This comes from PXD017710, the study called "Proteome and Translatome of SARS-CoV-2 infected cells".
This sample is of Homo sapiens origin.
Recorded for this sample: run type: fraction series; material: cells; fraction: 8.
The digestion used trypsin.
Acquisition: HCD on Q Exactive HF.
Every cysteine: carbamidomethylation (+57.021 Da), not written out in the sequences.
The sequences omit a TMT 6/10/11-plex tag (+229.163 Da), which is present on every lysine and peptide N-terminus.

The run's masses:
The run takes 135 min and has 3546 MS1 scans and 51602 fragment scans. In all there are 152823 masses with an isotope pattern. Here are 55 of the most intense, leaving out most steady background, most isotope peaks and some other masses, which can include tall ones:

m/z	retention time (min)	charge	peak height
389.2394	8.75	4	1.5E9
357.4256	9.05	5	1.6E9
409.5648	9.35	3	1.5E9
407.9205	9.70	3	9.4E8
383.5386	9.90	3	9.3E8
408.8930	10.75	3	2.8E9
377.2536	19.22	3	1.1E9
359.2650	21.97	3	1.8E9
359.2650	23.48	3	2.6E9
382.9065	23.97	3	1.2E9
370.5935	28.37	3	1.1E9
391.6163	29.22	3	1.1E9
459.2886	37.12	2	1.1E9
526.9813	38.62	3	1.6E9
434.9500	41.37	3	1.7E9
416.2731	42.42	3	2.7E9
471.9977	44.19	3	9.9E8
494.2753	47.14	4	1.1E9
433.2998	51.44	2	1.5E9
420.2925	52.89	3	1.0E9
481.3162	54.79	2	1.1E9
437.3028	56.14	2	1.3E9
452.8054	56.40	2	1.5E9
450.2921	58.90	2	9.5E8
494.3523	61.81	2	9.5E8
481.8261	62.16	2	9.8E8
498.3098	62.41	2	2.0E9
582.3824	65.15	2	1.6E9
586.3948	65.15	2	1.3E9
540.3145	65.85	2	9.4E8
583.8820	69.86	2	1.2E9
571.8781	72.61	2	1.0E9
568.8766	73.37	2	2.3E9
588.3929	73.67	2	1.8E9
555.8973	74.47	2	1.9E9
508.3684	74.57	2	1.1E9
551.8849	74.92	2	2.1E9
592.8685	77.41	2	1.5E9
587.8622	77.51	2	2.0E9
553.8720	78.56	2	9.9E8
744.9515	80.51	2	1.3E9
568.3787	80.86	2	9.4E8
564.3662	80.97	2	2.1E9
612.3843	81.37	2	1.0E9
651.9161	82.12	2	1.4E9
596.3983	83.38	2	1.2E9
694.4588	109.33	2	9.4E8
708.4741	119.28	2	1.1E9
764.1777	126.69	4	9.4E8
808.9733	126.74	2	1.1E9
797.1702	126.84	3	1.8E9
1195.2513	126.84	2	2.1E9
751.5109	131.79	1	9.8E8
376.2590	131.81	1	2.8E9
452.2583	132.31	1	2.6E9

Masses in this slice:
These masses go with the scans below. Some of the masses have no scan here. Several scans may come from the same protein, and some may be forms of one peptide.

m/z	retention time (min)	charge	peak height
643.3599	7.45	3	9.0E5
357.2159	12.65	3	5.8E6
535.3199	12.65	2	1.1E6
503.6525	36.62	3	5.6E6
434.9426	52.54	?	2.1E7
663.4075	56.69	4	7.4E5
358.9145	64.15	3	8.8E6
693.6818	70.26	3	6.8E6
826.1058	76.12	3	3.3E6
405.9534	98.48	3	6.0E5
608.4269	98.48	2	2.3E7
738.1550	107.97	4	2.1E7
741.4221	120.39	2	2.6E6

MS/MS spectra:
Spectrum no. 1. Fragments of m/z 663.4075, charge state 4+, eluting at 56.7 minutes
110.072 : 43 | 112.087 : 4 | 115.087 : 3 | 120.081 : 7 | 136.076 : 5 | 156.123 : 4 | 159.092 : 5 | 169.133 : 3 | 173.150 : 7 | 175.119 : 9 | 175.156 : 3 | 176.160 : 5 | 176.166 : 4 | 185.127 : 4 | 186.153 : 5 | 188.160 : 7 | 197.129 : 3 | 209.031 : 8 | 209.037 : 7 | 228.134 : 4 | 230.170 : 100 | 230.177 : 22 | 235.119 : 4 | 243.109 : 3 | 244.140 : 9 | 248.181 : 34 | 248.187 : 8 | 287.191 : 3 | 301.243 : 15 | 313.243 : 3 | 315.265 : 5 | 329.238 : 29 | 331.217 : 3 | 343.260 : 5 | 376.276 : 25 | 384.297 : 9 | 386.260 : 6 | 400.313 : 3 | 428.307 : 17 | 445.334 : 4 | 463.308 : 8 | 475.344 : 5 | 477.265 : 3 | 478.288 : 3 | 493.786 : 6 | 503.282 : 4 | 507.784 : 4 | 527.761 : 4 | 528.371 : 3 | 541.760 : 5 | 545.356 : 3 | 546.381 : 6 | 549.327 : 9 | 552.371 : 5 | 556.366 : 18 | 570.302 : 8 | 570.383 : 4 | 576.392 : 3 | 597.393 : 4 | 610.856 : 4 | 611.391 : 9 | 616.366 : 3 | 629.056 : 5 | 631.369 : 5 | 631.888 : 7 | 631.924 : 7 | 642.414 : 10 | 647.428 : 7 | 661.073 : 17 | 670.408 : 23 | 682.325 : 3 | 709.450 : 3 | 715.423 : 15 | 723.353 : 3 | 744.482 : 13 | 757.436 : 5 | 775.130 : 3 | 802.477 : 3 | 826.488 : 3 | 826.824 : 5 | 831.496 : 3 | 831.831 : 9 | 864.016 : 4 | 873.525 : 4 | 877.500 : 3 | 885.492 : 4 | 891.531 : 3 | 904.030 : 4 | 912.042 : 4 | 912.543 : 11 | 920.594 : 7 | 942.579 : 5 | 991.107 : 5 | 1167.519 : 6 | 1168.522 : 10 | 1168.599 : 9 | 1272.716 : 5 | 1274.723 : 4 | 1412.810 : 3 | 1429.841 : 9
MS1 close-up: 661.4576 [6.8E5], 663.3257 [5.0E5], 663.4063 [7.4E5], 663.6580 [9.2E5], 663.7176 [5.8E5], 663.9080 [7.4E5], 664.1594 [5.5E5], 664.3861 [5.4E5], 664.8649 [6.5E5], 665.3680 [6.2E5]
Peptide matches:
1) VVQNPPKPVMTTRPTAVK	secure, 99%
Assigned peaks: 112.087 = R-NH3 immonium | 230.170 = tag ion | 301.243 = a1 | 329.238 = b1 | 376.276 = y1 | 400.313 = a2 | 428.307 = b2 | 475.344 = y2 | 528.371 = a3 | 546.381 = y3 | 552.371 = internal-PPK | 556.366 = b3 | 611.391 = b7^2+ | 642.414 = a4 | 647.428 = y4 | 661.073 = y14^3+ | 670.408 = b4 | 709.450 = b9^2+ | 715.423 = y11^2+ | 744.482 = y5 | 942.579 = y13^2+ | 991.107 = y14^2+ | 1412.810 = y11-NH3 | 1429.841 = y11

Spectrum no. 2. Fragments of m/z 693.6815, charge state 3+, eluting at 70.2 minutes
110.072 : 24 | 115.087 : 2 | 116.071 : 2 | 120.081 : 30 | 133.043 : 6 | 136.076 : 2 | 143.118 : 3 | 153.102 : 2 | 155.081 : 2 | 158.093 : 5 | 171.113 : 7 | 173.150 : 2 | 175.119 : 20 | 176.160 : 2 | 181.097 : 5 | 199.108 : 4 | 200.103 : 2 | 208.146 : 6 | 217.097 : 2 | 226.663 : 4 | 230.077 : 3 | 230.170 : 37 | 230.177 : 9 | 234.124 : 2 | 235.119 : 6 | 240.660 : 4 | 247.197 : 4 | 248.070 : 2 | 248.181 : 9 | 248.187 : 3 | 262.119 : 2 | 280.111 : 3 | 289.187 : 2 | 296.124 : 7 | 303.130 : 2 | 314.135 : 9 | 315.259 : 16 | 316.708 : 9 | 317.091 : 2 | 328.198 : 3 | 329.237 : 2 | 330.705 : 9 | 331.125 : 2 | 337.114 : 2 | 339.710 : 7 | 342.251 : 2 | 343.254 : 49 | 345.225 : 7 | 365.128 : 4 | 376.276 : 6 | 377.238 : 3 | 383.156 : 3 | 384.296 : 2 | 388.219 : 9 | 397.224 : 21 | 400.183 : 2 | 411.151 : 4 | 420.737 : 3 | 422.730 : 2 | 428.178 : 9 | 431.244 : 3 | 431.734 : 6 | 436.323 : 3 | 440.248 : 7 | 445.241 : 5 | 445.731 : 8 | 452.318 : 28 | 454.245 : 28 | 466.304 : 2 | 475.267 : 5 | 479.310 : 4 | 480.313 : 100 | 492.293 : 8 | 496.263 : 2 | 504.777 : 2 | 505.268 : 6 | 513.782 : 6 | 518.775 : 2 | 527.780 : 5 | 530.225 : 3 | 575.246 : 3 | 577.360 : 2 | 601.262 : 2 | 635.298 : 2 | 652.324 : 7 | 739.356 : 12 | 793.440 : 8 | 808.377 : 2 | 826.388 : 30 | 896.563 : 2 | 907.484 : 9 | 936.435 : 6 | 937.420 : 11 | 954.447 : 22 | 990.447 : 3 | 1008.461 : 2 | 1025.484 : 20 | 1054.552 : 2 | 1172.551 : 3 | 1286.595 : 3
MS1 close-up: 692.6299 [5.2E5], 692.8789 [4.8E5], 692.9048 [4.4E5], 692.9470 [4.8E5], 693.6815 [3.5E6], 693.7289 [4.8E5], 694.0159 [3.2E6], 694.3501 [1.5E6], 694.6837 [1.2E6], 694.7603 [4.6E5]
Peptide matches:
1) LHPTDNFAQSSCFGLR	secure, 99%
Assigned peaks: 110.072 = H immonium | 120.081 = F immonium | 133.043 = C(cam) immonium | 143.118 = internal-GL-CO | 158.093 = y1-NH3 | 171.113 = internal-GL | 175.119 = y1 | 181.097 = internal-PT-H2O | 199.108 = internal-PT | 200.103 = internal-AQ | 230.077 = internal-DN | 230.170 = tag ion | 234.124 = internal-NF-CO | 235.119 = internal-HP | 240.660 = b2^2+ | 248.070 = internal-SC | 262.119 = internal-NF | 289.187 = b3^2+ | 296.124 = internal-PTD-H2O | 303.130 = internal-QSS | 314.135 = internal-PTD | 315.259 = a1 | 328.198 = y3-NH3 | 330.705 = b4-H2O^2+ | 331.125 = internal-TDN | 339.710 = b4^2+ | 343.254 = b1 | 345.225 = y3 | 365.128 = internal-CFG | 388.219 = b5-H2O^2+ | 397.224 = b5^2+ | 428.178 = internal-PTDN | 445.241 = b6-H2O^2+ | 445.731 = b6-NH3^2+ | 452.318 = a2 | 454.245 = b6^2+ | 475.267 = y4-NH3 | 480.313 = b2 | 492.293 = y4 | 518.775 = b7-H2O^2+ | 527.780 = b7^2+ | 575.246 = internal-PTDNF | 577.360 = b3 | 635.298 = y5-NH3 | 652.324 = y5 | 739.356 = y6 | 793.440 = b5 | 808.377 = y7-H2O | 826.388 = y7 | 907.484 = b6 | 936.435 = y8-H2O | 937.420 = y8-NH3 | 954.447 = y8 | 1008.461 = y9-NH3 | 1025.484 = y9 | 1054.552 = b7 | 1172.551 = y10 | 1286.595 = y11

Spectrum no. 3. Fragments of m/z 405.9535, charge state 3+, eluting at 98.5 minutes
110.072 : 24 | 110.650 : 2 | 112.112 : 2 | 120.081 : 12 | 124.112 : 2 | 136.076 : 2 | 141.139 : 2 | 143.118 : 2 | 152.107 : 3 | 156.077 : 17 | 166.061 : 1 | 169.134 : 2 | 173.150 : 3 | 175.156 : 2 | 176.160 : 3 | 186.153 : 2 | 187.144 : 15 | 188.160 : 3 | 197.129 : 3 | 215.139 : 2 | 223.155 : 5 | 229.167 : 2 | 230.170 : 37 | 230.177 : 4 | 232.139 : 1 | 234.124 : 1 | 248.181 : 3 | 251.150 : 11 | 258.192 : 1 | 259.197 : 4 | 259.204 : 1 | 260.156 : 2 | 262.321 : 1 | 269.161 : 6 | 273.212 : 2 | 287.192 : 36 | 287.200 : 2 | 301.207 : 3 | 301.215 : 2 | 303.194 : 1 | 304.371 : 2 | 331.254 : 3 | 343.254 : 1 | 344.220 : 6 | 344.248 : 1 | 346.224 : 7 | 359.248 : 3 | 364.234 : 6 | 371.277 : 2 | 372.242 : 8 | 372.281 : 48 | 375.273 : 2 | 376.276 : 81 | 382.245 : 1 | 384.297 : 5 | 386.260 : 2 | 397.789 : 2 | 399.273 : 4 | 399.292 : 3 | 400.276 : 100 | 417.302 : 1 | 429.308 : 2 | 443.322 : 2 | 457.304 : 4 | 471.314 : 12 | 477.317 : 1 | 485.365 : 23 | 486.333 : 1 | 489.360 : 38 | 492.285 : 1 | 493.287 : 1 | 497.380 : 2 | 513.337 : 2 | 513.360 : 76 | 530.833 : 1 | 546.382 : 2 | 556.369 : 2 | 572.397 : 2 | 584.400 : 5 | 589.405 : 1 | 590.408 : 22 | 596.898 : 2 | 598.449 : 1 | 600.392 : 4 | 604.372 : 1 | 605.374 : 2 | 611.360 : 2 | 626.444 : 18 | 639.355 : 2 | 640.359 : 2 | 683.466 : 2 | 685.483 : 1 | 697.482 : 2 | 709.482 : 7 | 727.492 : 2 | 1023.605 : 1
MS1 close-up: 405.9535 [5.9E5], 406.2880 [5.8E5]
Peptide matches:
1) GLILTLK	probable, 95%
Assigned peaks: 187.144 = internal-LT-CO | 197.129 = internal-LT-H2O | 215.139 = internal-LT | 230.170 = tag ion | 259.197 = a1 | 287.192 = b1 | 359.248 = y1-NH3 | 372.281 = a2 | 376.276 = y1 | 400.276 = b2 | 485.365 = a3 | 489.360 = y2 | 513.360 = b3 | 572.397 = y3-H2O | 590.408 = y3 | 598.449 = a4 | 626.444 = b4 | 685.483 = y4-H2O | 709.482 = b5-H2O | 727.492 = b5

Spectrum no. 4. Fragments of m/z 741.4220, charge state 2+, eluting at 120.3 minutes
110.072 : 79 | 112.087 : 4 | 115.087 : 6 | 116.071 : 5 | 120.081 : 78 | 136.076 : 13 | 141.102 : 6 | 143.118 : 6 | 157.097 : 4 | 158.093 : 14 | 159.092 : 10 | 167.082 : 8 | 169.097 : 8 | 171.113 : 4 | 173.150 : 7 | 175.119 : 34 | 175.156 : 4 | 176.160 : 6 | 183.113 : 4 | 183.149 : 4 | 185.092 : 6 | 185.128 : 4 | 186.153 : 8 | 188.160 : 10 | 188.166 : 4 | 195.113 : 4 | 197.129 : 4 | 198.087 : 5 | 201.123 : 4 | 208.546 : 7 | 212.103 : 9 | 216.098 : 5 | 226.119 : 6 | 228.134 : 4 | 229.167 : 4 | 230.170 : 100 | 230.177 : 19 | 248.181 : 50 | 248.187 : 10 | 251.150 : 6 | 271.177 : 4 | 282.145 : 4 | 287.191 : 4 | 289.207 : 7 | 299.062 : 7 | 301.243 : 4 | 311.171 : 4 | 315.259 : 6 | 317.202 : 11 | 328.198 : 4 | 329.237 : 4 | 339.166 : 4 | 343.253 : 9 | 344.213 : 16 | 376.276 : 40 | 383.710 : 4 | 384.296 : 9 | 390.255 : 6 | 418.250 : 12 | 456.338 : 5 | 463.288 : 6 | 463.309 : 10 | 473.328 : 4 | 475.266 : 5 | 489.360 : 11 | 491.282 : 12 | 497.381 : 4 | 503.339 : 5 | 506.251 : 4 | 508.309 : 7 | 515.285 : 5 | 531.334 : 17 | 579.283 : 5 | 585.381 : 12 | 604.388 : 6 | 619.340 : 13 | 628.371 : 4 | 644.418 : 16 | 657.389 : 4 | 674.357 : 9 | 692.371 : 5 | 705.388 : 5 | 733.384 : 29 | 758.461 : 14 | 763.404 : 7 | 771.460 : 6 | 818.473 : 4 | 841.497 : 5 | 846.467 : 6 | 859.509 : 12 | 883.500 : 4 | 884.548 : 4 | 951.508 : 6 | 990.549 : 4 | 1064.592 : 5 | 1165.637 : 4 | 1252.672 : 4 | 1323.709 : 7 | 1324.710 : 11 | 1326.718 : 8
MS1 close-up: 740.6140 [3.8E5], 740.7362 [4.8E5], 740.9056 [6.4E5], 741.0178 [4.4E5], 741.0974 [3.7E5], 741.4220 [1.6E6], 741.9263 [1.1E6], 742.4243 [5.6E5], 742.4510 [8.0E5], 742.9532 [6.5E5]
Peptide matches:
1) STLLNTMFGLR	secure, 99%
Assigned peaks: 112.087 = R-NH3 immonium | 120.081 = F immonium | 158.093 = y1-NH3 | 175.119 = y1 | 230.170 = tag ion | 271.177 = y2-NH3 | 289.207 = a1 | 317.202 = b1 | 328.198 = y3-NH3 | 390.255 = a2 | 418.250 = b2 | 475.266 = y4-NH3 | 503.339 = a3 | 531.334 = b3 | 644.418 = b4 | 758.461 = b5 | 841.497 = b6-H2O | 859.509 = b6 | 951.508 = y8 | 990.549 = b7 | 1064.592 = y9 | 1165.637 = y10

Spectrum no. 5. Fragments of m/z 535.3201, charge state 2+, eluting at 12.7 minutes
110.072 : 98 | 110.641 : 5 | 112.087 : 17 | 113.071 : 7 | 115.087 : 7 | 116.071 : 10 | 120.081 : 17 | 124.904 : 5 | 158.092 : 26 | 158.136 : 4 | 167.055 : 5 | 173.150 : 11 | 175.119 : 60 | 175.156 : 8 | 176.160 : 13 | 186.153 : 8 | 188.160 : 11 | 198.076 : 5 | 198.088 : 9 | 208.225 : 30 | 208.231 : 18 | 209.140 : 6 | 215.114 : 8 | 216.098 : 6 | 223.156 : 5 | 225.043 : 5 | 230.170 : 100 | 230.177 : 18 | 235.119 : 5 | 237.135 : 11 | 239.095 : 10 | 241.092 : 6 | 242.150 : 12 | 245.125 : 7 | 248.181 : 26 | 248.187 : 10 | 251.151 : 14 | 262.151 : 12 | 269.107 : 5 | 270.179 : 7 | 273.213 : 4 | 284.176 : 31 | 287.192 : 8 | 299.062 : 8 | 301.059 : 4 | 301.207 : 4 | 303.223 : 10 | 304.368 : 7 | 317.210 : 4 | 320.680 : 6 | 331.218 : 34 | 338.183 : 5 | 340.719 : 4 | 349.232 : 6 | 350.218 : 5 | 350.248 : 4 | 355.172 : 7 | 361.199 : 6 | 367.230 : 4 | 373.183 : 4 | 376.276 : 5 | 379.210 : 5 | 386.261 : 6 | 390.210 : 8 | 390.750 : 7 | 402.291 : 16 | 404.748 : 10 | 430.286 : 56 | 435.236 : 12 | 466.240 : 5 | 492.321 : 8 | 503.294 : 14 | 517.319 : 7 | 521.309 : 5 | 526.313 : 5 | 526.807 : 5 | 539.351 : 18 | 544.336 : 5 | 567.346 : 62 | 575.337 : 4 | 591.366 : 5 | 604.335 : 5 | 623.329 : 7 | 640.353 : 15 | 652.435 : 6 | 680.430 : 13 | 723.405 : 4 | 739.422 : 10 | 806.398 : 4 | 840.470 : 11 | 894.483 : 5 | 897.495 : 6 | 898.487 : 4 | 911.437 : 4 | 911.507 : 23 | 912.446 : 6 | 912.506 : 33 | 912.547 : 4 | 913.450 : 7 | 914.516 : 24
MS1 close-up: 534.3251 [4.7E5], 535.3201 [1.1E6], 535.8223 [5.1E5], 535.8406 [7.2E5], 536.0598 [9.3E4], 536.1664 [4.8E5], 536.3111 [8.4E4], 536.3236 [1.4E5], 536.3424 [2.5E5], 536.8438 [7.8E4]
Peptide matches:
1) TVHLQSR	secure, 98%
Assigned peaks: 110.072 = H immonium | 112.087 = R-NH3 immonium | 158.092 = y1-NH3 | 175.119 = y1 | 230.170 = tag ion | 245.125 = y2-NH3 | 262.151 = y2 | 303.223 = a1 | 320.680 = y5^2+ | 331.218 = b1 | 340.719 = b4^2+ | 350.218 = internal-VHL | 373.183 = y3-NH3 | 379.210 = internal-HLQ | 390.210 = y3 | 402.291 = a2 | 404.748 = b5^2+ | 430.286 = b2 | 466.240 = internal-HLQS | 503.294 = y4 | 526.313 = precursor-H2O^2+ | 526.807 = precursor-NH3^2+ | 539.351 = a3 | 567.346 = b3 | 623.329 = y5-NH3 | 640.353 = y5 | 652.435 = a4 | 680.430 = b4 | 739.422 = y6

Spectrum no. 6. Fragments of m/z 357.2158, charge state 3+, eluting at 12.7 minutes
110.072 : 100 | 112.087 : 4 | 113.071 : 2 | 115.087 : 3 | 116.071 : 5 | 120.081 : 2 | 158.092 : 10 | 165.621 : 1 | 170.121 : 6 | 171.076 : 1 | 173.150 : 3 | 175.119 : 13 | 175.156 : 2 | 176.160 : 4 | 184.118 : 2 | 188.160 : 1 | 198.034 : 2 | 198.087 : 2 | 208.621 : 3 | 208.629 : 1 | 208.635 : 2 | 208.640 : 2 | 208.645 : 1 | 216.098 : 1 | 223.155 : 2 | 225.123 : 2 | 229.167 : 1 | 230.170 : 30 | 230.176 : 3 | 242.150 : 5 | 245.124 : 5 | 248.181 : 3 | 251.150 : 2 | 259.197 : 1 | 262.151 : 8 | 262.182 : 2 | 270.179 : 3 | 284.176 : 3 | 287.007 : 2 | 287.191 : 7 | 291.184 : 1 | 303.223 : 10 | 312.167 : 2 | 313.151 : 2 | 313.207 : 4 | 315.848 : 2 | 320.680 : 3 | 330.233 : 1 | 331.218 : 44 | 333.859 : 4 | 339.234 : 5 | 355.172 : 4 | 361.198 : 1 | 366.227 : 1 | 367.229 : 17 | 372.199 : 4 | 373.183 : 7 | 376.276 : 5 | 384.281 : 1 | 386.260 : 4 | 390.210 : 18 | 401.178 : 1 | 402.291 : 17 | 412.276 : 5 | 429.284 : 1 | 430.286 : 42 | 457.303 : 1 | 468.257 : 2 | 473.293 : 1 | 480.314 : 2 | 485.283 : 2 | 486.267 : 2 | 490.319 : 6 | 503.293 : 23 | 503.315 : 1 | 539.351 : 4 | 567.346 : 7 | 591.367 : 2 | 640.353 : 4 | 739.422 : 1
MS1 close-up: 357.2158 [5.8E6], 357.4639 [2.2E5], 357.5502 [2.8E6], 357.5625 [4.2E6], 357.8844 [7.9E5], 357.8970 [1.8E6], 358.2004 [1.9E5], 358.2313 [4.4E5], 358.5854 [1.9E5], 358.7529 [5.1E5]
Same neutral mass as scan 5, in a different charge state and at about the same time. The peaks in common include that scan's b3, y1, y2, y3, y4, y5, y5^2+ and y6.
Peptide matches:
1) TVHLQSR	secure, 99%
Assigned peaks: 110.072 = H immonium | 112.087 = R-NH3 immonium | 158.092 = y1-NH3 | 175.119 = y1 | 198.087 = internal-QS-H2O | 216.098 = internal-QS | 223.155 = internal-HL-CO | 230.170 = tag ion | 242.150 = internal-LQ | 245.124 = y2-NH3 | 251.150 = internal-HL | 262.151 = y2 | 284.176 = b3^2+ | 303.223 = a1 | 312.167 = y5-NH3^2+ | 320.680 = y5^2+ | 331.218 = b1 | 372.199 = y3-H2O | 373.183 = y3-NH3 | 390.210 = y3 | 402.291 = a2 | 412.276 = b2-H2O | 430.286 = b2 | 485.283 = y4-H2O | 486.267 = y4-NH3 | 503.293 = y4 | 539.351 = a3 | 567.346 = b3 | 640.353 = y5 | 739.422 = y6

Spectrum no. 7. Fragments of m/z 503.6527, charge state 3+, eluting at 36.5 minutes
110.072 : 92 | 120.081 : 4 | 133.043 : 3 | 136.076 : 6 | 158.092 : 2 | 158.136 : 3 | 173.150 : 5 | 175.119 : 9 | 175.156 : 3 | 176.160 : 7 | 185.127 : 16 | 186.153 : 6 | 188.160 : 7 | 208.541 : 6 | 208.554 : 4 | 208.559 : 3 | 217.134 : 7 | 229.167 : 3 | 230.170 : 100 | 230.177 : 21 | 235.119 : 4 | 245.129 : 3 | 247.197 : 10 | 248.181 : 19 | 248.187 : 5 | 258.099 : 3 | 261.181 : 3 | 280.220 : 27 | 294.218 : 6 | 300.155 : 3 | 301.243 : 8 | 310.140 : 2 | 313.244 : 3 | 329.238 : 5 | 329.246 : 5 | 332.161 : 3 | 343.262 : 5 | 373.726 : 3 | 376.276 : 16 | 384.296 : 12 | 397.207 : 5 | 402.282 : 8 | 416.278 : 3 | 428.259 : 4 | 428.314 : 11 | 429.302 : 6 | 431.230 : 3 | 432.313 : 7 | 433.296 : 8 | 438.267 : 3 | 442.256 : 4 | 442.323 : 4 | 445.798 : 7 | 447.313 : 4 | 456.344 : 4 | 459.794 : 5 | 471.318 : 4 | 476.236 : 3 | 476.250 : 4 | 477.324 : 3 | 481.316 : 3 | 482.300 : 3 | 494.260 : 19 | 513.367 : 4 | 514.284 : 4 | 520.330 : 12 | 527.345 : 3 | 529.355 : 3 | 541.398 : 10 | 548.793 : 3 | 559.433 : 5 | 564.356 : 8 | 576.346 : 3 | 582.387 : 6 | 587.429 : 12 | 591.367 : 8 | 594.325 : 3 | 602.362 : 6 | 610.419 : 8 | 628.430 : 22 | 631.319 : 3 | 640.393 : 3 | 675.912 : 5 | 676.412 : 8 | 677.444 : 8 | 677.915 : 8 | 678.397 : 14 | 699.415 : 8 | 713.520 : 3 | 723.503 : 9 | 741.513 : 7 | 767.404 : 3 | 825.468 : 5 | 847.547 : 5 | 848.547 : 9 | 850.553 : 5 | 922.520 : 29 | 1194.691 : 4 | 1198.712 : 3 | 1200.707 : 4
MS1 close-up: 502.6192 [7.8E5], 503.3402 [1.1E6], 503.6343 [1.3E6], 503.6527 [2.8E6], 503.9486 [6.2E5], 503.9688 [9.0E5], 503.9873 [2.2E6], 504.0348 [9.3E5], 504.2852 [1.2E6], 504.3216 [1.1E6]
Peptide matches:
1) KPFSASGK	secure, 99%
Assigned peaks: 120.081 = F immonium | 230.170 = tag ion | 294.218 = b1^2+ | 376.276 = y1 | 416.278 = b3^2+ | 433.296 = y2 | 459.794 = b4^2+ | 520.330 = y3 | 559.433 = a1 | 587.429 = b1 | 591.367 = y4 | 678.397 = y5 | 825.468 = y6 | 922.520 = y7

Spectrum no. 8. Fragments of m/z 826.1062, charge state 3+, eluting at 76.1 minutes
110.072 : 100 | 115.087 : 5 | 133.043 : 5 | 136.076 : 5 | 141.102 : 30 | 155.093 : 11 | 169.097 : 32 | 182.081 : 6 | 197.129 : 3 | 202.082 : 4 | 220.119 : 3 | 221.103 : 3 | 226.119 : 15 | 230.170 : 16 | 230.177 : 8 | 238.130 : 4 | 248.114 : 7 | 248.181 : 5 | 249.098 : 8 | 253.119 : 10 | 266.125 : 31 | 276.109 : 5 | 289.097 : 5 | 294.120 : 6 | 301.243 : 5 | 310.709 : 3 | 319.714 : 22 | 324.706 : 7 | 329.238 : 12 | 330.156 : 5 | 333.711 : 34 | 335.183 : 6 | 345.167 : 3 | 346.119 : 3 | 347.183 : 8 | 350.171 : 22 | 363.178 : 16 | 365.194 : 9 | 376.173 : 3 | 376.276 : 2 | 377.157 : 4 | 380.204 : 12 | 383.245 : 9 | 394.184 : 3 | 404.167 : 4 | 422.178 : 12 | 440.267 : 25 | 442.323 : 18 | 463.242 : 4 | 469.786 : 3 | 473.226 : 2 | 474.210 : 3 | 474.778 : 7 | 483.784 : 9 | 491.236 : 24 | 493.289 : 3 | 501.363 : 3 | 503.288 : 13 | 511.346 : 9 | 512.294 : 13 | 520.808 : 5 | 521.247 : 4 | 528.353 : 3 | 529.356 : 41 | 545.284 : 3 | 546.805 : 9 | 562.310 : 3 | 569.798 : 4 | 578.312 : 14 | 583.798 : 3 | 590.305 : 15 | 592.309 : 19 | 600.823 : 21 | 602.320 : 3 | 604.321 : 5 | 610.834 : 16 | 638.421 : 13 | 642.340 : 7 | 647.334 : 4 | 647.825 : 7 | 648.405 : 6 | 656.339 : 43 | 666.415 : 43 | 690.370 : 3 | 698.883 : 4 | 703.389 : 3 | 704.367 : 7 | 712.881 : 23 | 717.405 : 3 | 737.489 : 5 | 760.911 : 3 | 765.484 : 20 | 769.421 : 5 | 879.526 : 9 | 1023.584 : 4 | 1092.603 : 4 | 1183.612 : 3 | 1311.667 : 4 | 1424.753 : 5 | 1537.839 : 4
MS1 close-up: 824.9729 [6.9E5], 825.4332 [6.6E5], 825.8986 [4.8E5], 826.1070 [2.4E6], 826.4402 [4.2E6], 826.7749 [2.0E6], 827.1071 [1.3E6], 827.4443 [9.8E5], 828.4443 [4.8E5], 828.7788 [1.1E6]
Peptide matches:
1) VLSHVNSGCQLLPQHQVPAY	secure, 99%
Assigned peaks: 110.072 = H immonium | 133.043 = C(cam) immonium | 136.076 = Y immonium | 141.102 = internal-PA-CO | 169.097 = internal-PA | 182.081 = y1 | 197.129 = internal-VP | 202.082 = internal-NS | 226.119 = internal-PQ | 230.170 = tag ion | 238.130 = internal-QH-CO | 253.119 = y2 | 266.125 = internal-QH | 289.097 = internal-CQ | 301.243 = a1 | 324.706 = b4-H2O^2+ | 329.238 = b1 | 333.711 = b4^2+ | 346.119 = internal-GCQ | 350.171 = y3 | 363.178 = internal-PQH | 365.194 = internal-HQV | 383.245 = b5^2+ | 394.184 = internal-QHQ | 440.267 = b6^2+ | 442.323 = b2 | 474.778 = b7-H2O^2+ | 483.784 = b7^2+ | 491.236 = internal-PQHQ | 501.363 = a3 | 503.288 = b8-H2O^2+ | 511.346 = b3-H2O | 512.294 = b8^2+ | 529.356 = b3 | 583.798 = b9-NH3^2+ | 590.305 = internal-PQHQV | 592.309 = b9^2+ | 638.421 = a4 | 647.334 = b10-H2O^2+ | 647.825 = b10-NH3^2+ | 648.405 = b4-H2O | 656.339 = b10^2+ | 666.415 = b4 | 704.367 = b11-NH3^2+ | 712.881 = b11^2+ | 737.489 = a5 | 760.911 = b12-NH3^2+ | 765.484 = b5 | 769.421 = b12^2+ | 879.526 = b6 | 1023.584 = b8 | 1183.612 = b9 | 1311.667 = b10 | 1424.753 = b11 | 1537.839 = b12

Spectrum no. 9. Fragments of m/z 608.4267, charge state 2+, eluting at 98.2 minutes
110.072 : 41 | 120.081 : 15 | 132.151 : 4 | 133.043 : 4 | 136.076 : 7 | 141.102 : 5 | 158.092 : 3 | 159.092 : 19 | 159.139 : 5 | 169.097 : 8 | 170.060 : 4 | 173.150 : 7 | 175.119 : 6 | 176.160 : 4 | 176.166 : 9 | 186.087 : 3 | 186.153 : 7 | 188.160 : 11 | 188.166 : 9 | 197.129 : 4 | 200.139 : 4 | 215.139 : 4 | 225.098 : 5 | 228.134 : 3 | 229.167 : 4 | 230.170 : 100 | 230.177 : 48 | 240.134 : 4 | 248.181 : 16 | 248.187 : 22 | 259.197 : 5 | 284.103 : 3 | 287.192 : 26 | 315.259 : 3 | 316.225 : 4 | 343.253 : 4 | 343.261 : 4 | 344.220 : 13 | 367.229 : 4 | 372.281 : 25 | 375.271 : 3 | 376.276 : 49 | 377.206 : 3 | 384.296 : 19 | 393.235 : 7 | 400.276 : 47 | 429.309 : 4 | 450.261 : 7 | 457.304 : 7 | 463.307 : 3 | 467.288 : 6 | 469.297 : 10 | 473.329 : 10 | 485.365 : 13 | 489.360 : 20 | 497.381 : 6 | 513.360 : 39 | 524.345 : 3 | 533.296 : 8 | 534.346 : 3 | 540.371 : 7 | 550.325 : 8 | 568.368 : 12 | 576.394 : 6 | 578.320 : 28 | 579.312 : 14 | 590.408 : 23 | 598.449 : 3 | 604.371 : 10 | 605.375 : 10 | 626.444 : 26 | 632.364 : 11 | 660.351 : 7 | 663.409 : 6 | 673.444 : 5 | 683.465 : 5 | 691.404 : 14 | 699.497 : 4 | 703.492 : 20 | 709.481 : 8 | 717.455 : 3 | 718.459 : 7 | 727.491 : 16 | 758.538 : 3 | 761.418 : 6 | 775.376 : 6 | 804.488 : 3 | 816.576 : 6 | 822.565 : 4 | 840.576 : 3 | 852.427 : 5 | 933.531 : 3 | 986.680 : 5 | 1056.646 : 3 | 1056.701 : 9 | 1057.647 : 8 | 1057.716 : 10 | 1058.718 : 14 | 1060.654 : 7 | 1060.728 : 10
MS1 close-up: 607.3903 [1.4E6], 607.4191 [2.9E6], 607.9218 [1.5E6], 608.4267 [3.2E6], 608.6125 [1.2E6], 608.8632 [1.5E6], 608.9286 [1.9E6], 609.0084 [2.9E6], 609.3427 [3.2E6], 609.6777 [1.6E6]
The same neutral mass as scan 3, at another charge and at about the same time. The peaks in common include that scan's b1, b2, b3, b4, b5, y1, y2 and y3.
Peptide matches:
1) GLILTLK	secure, 99%
Assigned peaks: 230.170 = tag ion | 259.197 = a1 | 287.192 = b1 | 372.281 = a2 | 376.276 = y1 | 400.276 = b2 | 485.365 = a3 | 489.360 = y2 | 513.360 = b3 | 590.408 = y3 | 598.449 = a4 | 626.444 = b4 | 699.497 = a5 | 703.492 = y4 | 709.481 = b5-H2O | 727.491 = b5 | 816.576 = y5 | 822.565 = b6-H2O | 840.576 = b6

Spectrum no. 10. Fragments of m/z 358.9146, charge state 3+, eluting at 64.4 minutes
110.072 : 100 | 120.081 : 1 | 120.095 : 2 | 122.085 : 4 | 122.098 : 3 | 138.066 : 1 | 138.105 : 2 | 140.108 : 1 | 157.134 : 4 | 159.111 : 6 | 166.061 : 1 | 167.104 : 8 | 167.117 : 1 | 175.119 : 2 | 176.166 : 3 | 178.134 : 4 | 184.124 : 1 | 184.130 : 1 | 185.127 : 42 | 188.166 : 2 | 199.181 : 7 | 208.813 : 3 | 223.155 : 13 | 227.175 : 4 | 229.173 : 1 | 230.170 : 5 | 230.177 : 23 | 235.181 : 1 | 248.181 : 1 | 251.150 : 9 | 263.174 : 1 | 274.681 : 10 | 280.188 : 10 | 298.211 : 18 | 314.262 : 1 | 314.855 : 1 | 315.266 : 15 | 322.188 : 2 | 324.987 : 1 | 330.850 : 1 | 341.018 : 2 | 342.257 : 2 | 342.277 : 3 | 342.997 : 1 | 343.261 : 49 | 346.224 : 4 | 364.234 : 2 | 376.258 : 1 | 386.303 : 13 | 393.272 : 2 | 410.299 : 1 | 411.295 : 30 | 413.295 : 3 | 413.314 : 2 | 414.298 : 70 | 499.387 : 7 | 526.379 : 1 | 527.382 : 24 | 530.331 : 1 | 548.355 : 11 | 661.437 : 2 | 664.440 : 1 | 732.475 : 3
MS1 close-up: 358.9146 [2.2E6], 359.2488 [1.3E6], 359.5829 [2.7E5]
Peptide matches: no peptide assigned

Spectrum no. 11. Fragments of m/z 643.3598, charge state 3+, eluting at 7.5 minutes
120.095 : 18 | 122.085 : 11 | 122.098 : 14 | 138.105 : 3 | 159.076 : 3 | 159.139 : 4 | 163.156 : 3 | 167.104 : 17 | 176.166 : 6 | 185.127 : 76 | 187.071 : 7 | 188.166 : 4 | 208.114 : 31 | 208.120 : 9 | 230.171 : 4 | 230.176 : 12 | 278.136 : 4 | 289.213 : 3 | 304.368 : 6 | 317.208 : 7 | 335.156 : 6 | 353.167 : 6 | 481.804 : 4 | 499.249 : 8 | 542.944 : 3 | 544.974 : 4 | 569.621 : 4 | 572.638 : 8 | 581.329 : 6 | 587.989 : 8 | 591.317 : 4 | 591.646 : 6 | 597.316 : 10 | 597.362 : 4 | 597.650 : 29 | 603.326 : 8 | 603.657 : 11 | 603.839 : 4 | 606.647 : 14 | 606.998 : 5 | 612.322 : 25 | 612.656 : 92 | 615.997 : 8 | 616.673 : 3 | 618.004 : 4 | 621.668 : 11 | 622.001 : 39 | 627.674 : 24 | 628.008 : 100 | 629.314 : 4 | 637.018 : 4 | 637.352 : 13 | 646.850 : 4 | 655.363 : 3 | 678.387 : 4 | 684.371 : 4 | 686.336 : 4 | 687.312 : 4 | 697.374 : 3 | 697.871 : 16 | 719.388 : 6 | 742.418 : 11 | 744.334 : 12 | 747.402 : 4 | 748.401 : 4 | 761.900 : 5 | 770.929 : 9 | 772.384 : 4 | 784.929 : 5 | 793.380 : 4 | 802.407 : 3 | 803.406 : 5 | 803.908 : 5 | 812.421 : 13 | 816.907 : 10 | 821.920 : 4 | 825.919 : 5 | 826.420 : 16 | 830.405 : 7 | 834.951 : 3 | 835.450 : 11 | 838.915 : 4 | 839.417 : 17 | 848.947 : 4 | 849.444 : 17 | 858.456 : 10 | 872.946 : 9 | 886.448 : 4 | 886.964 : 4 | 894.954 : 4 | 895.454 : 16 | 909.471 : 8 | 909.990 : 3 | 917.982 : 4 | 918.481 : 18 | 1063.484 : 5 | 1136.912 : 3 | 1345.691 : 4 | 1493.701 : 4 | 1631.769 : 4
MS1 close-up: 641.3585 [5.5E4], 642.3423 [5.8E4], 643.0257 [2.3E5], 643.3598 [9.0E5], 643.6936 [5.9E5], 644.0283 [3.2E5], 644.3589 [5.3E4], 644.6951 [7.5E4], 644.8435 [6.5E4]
Peptide matches: unknown

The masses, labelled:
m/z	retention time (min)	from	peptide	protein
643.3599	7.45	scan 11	unknown	-
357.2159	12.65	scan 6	TVHLQSR	USE1
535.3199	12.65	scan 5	TVHLQSR	USE1
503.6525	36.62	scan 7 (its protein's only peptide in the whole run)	KPFSASGK	BRD3 (rests on one peptide)
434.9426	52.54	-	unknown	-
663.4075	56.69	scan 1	VVQNPPKPVMTTRPTAVK	FNBP4
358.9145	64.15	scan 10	unknown	-
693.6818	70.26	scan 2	LHPTDNFAQSSCFGLR	PBLD
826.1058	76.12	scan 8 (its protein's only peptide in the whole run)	VLSHVNSGCQLLPQHQVPAY	JUND (rests on one peptide)
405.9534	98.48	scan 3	GLILTLK	PBLD
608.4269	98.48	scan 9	GLILTLK	PBLD
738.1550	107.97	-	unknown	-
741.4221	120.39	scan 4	STLLNTMFGLR	URGCP

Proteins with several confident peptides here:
- Scans 2, 3 and 9: 2 peptides of Phenazine biosynthesis-like domain-containing protein (PBLD, P30039). These scans cover residues 53-68 and 195-201 of its 288 residues.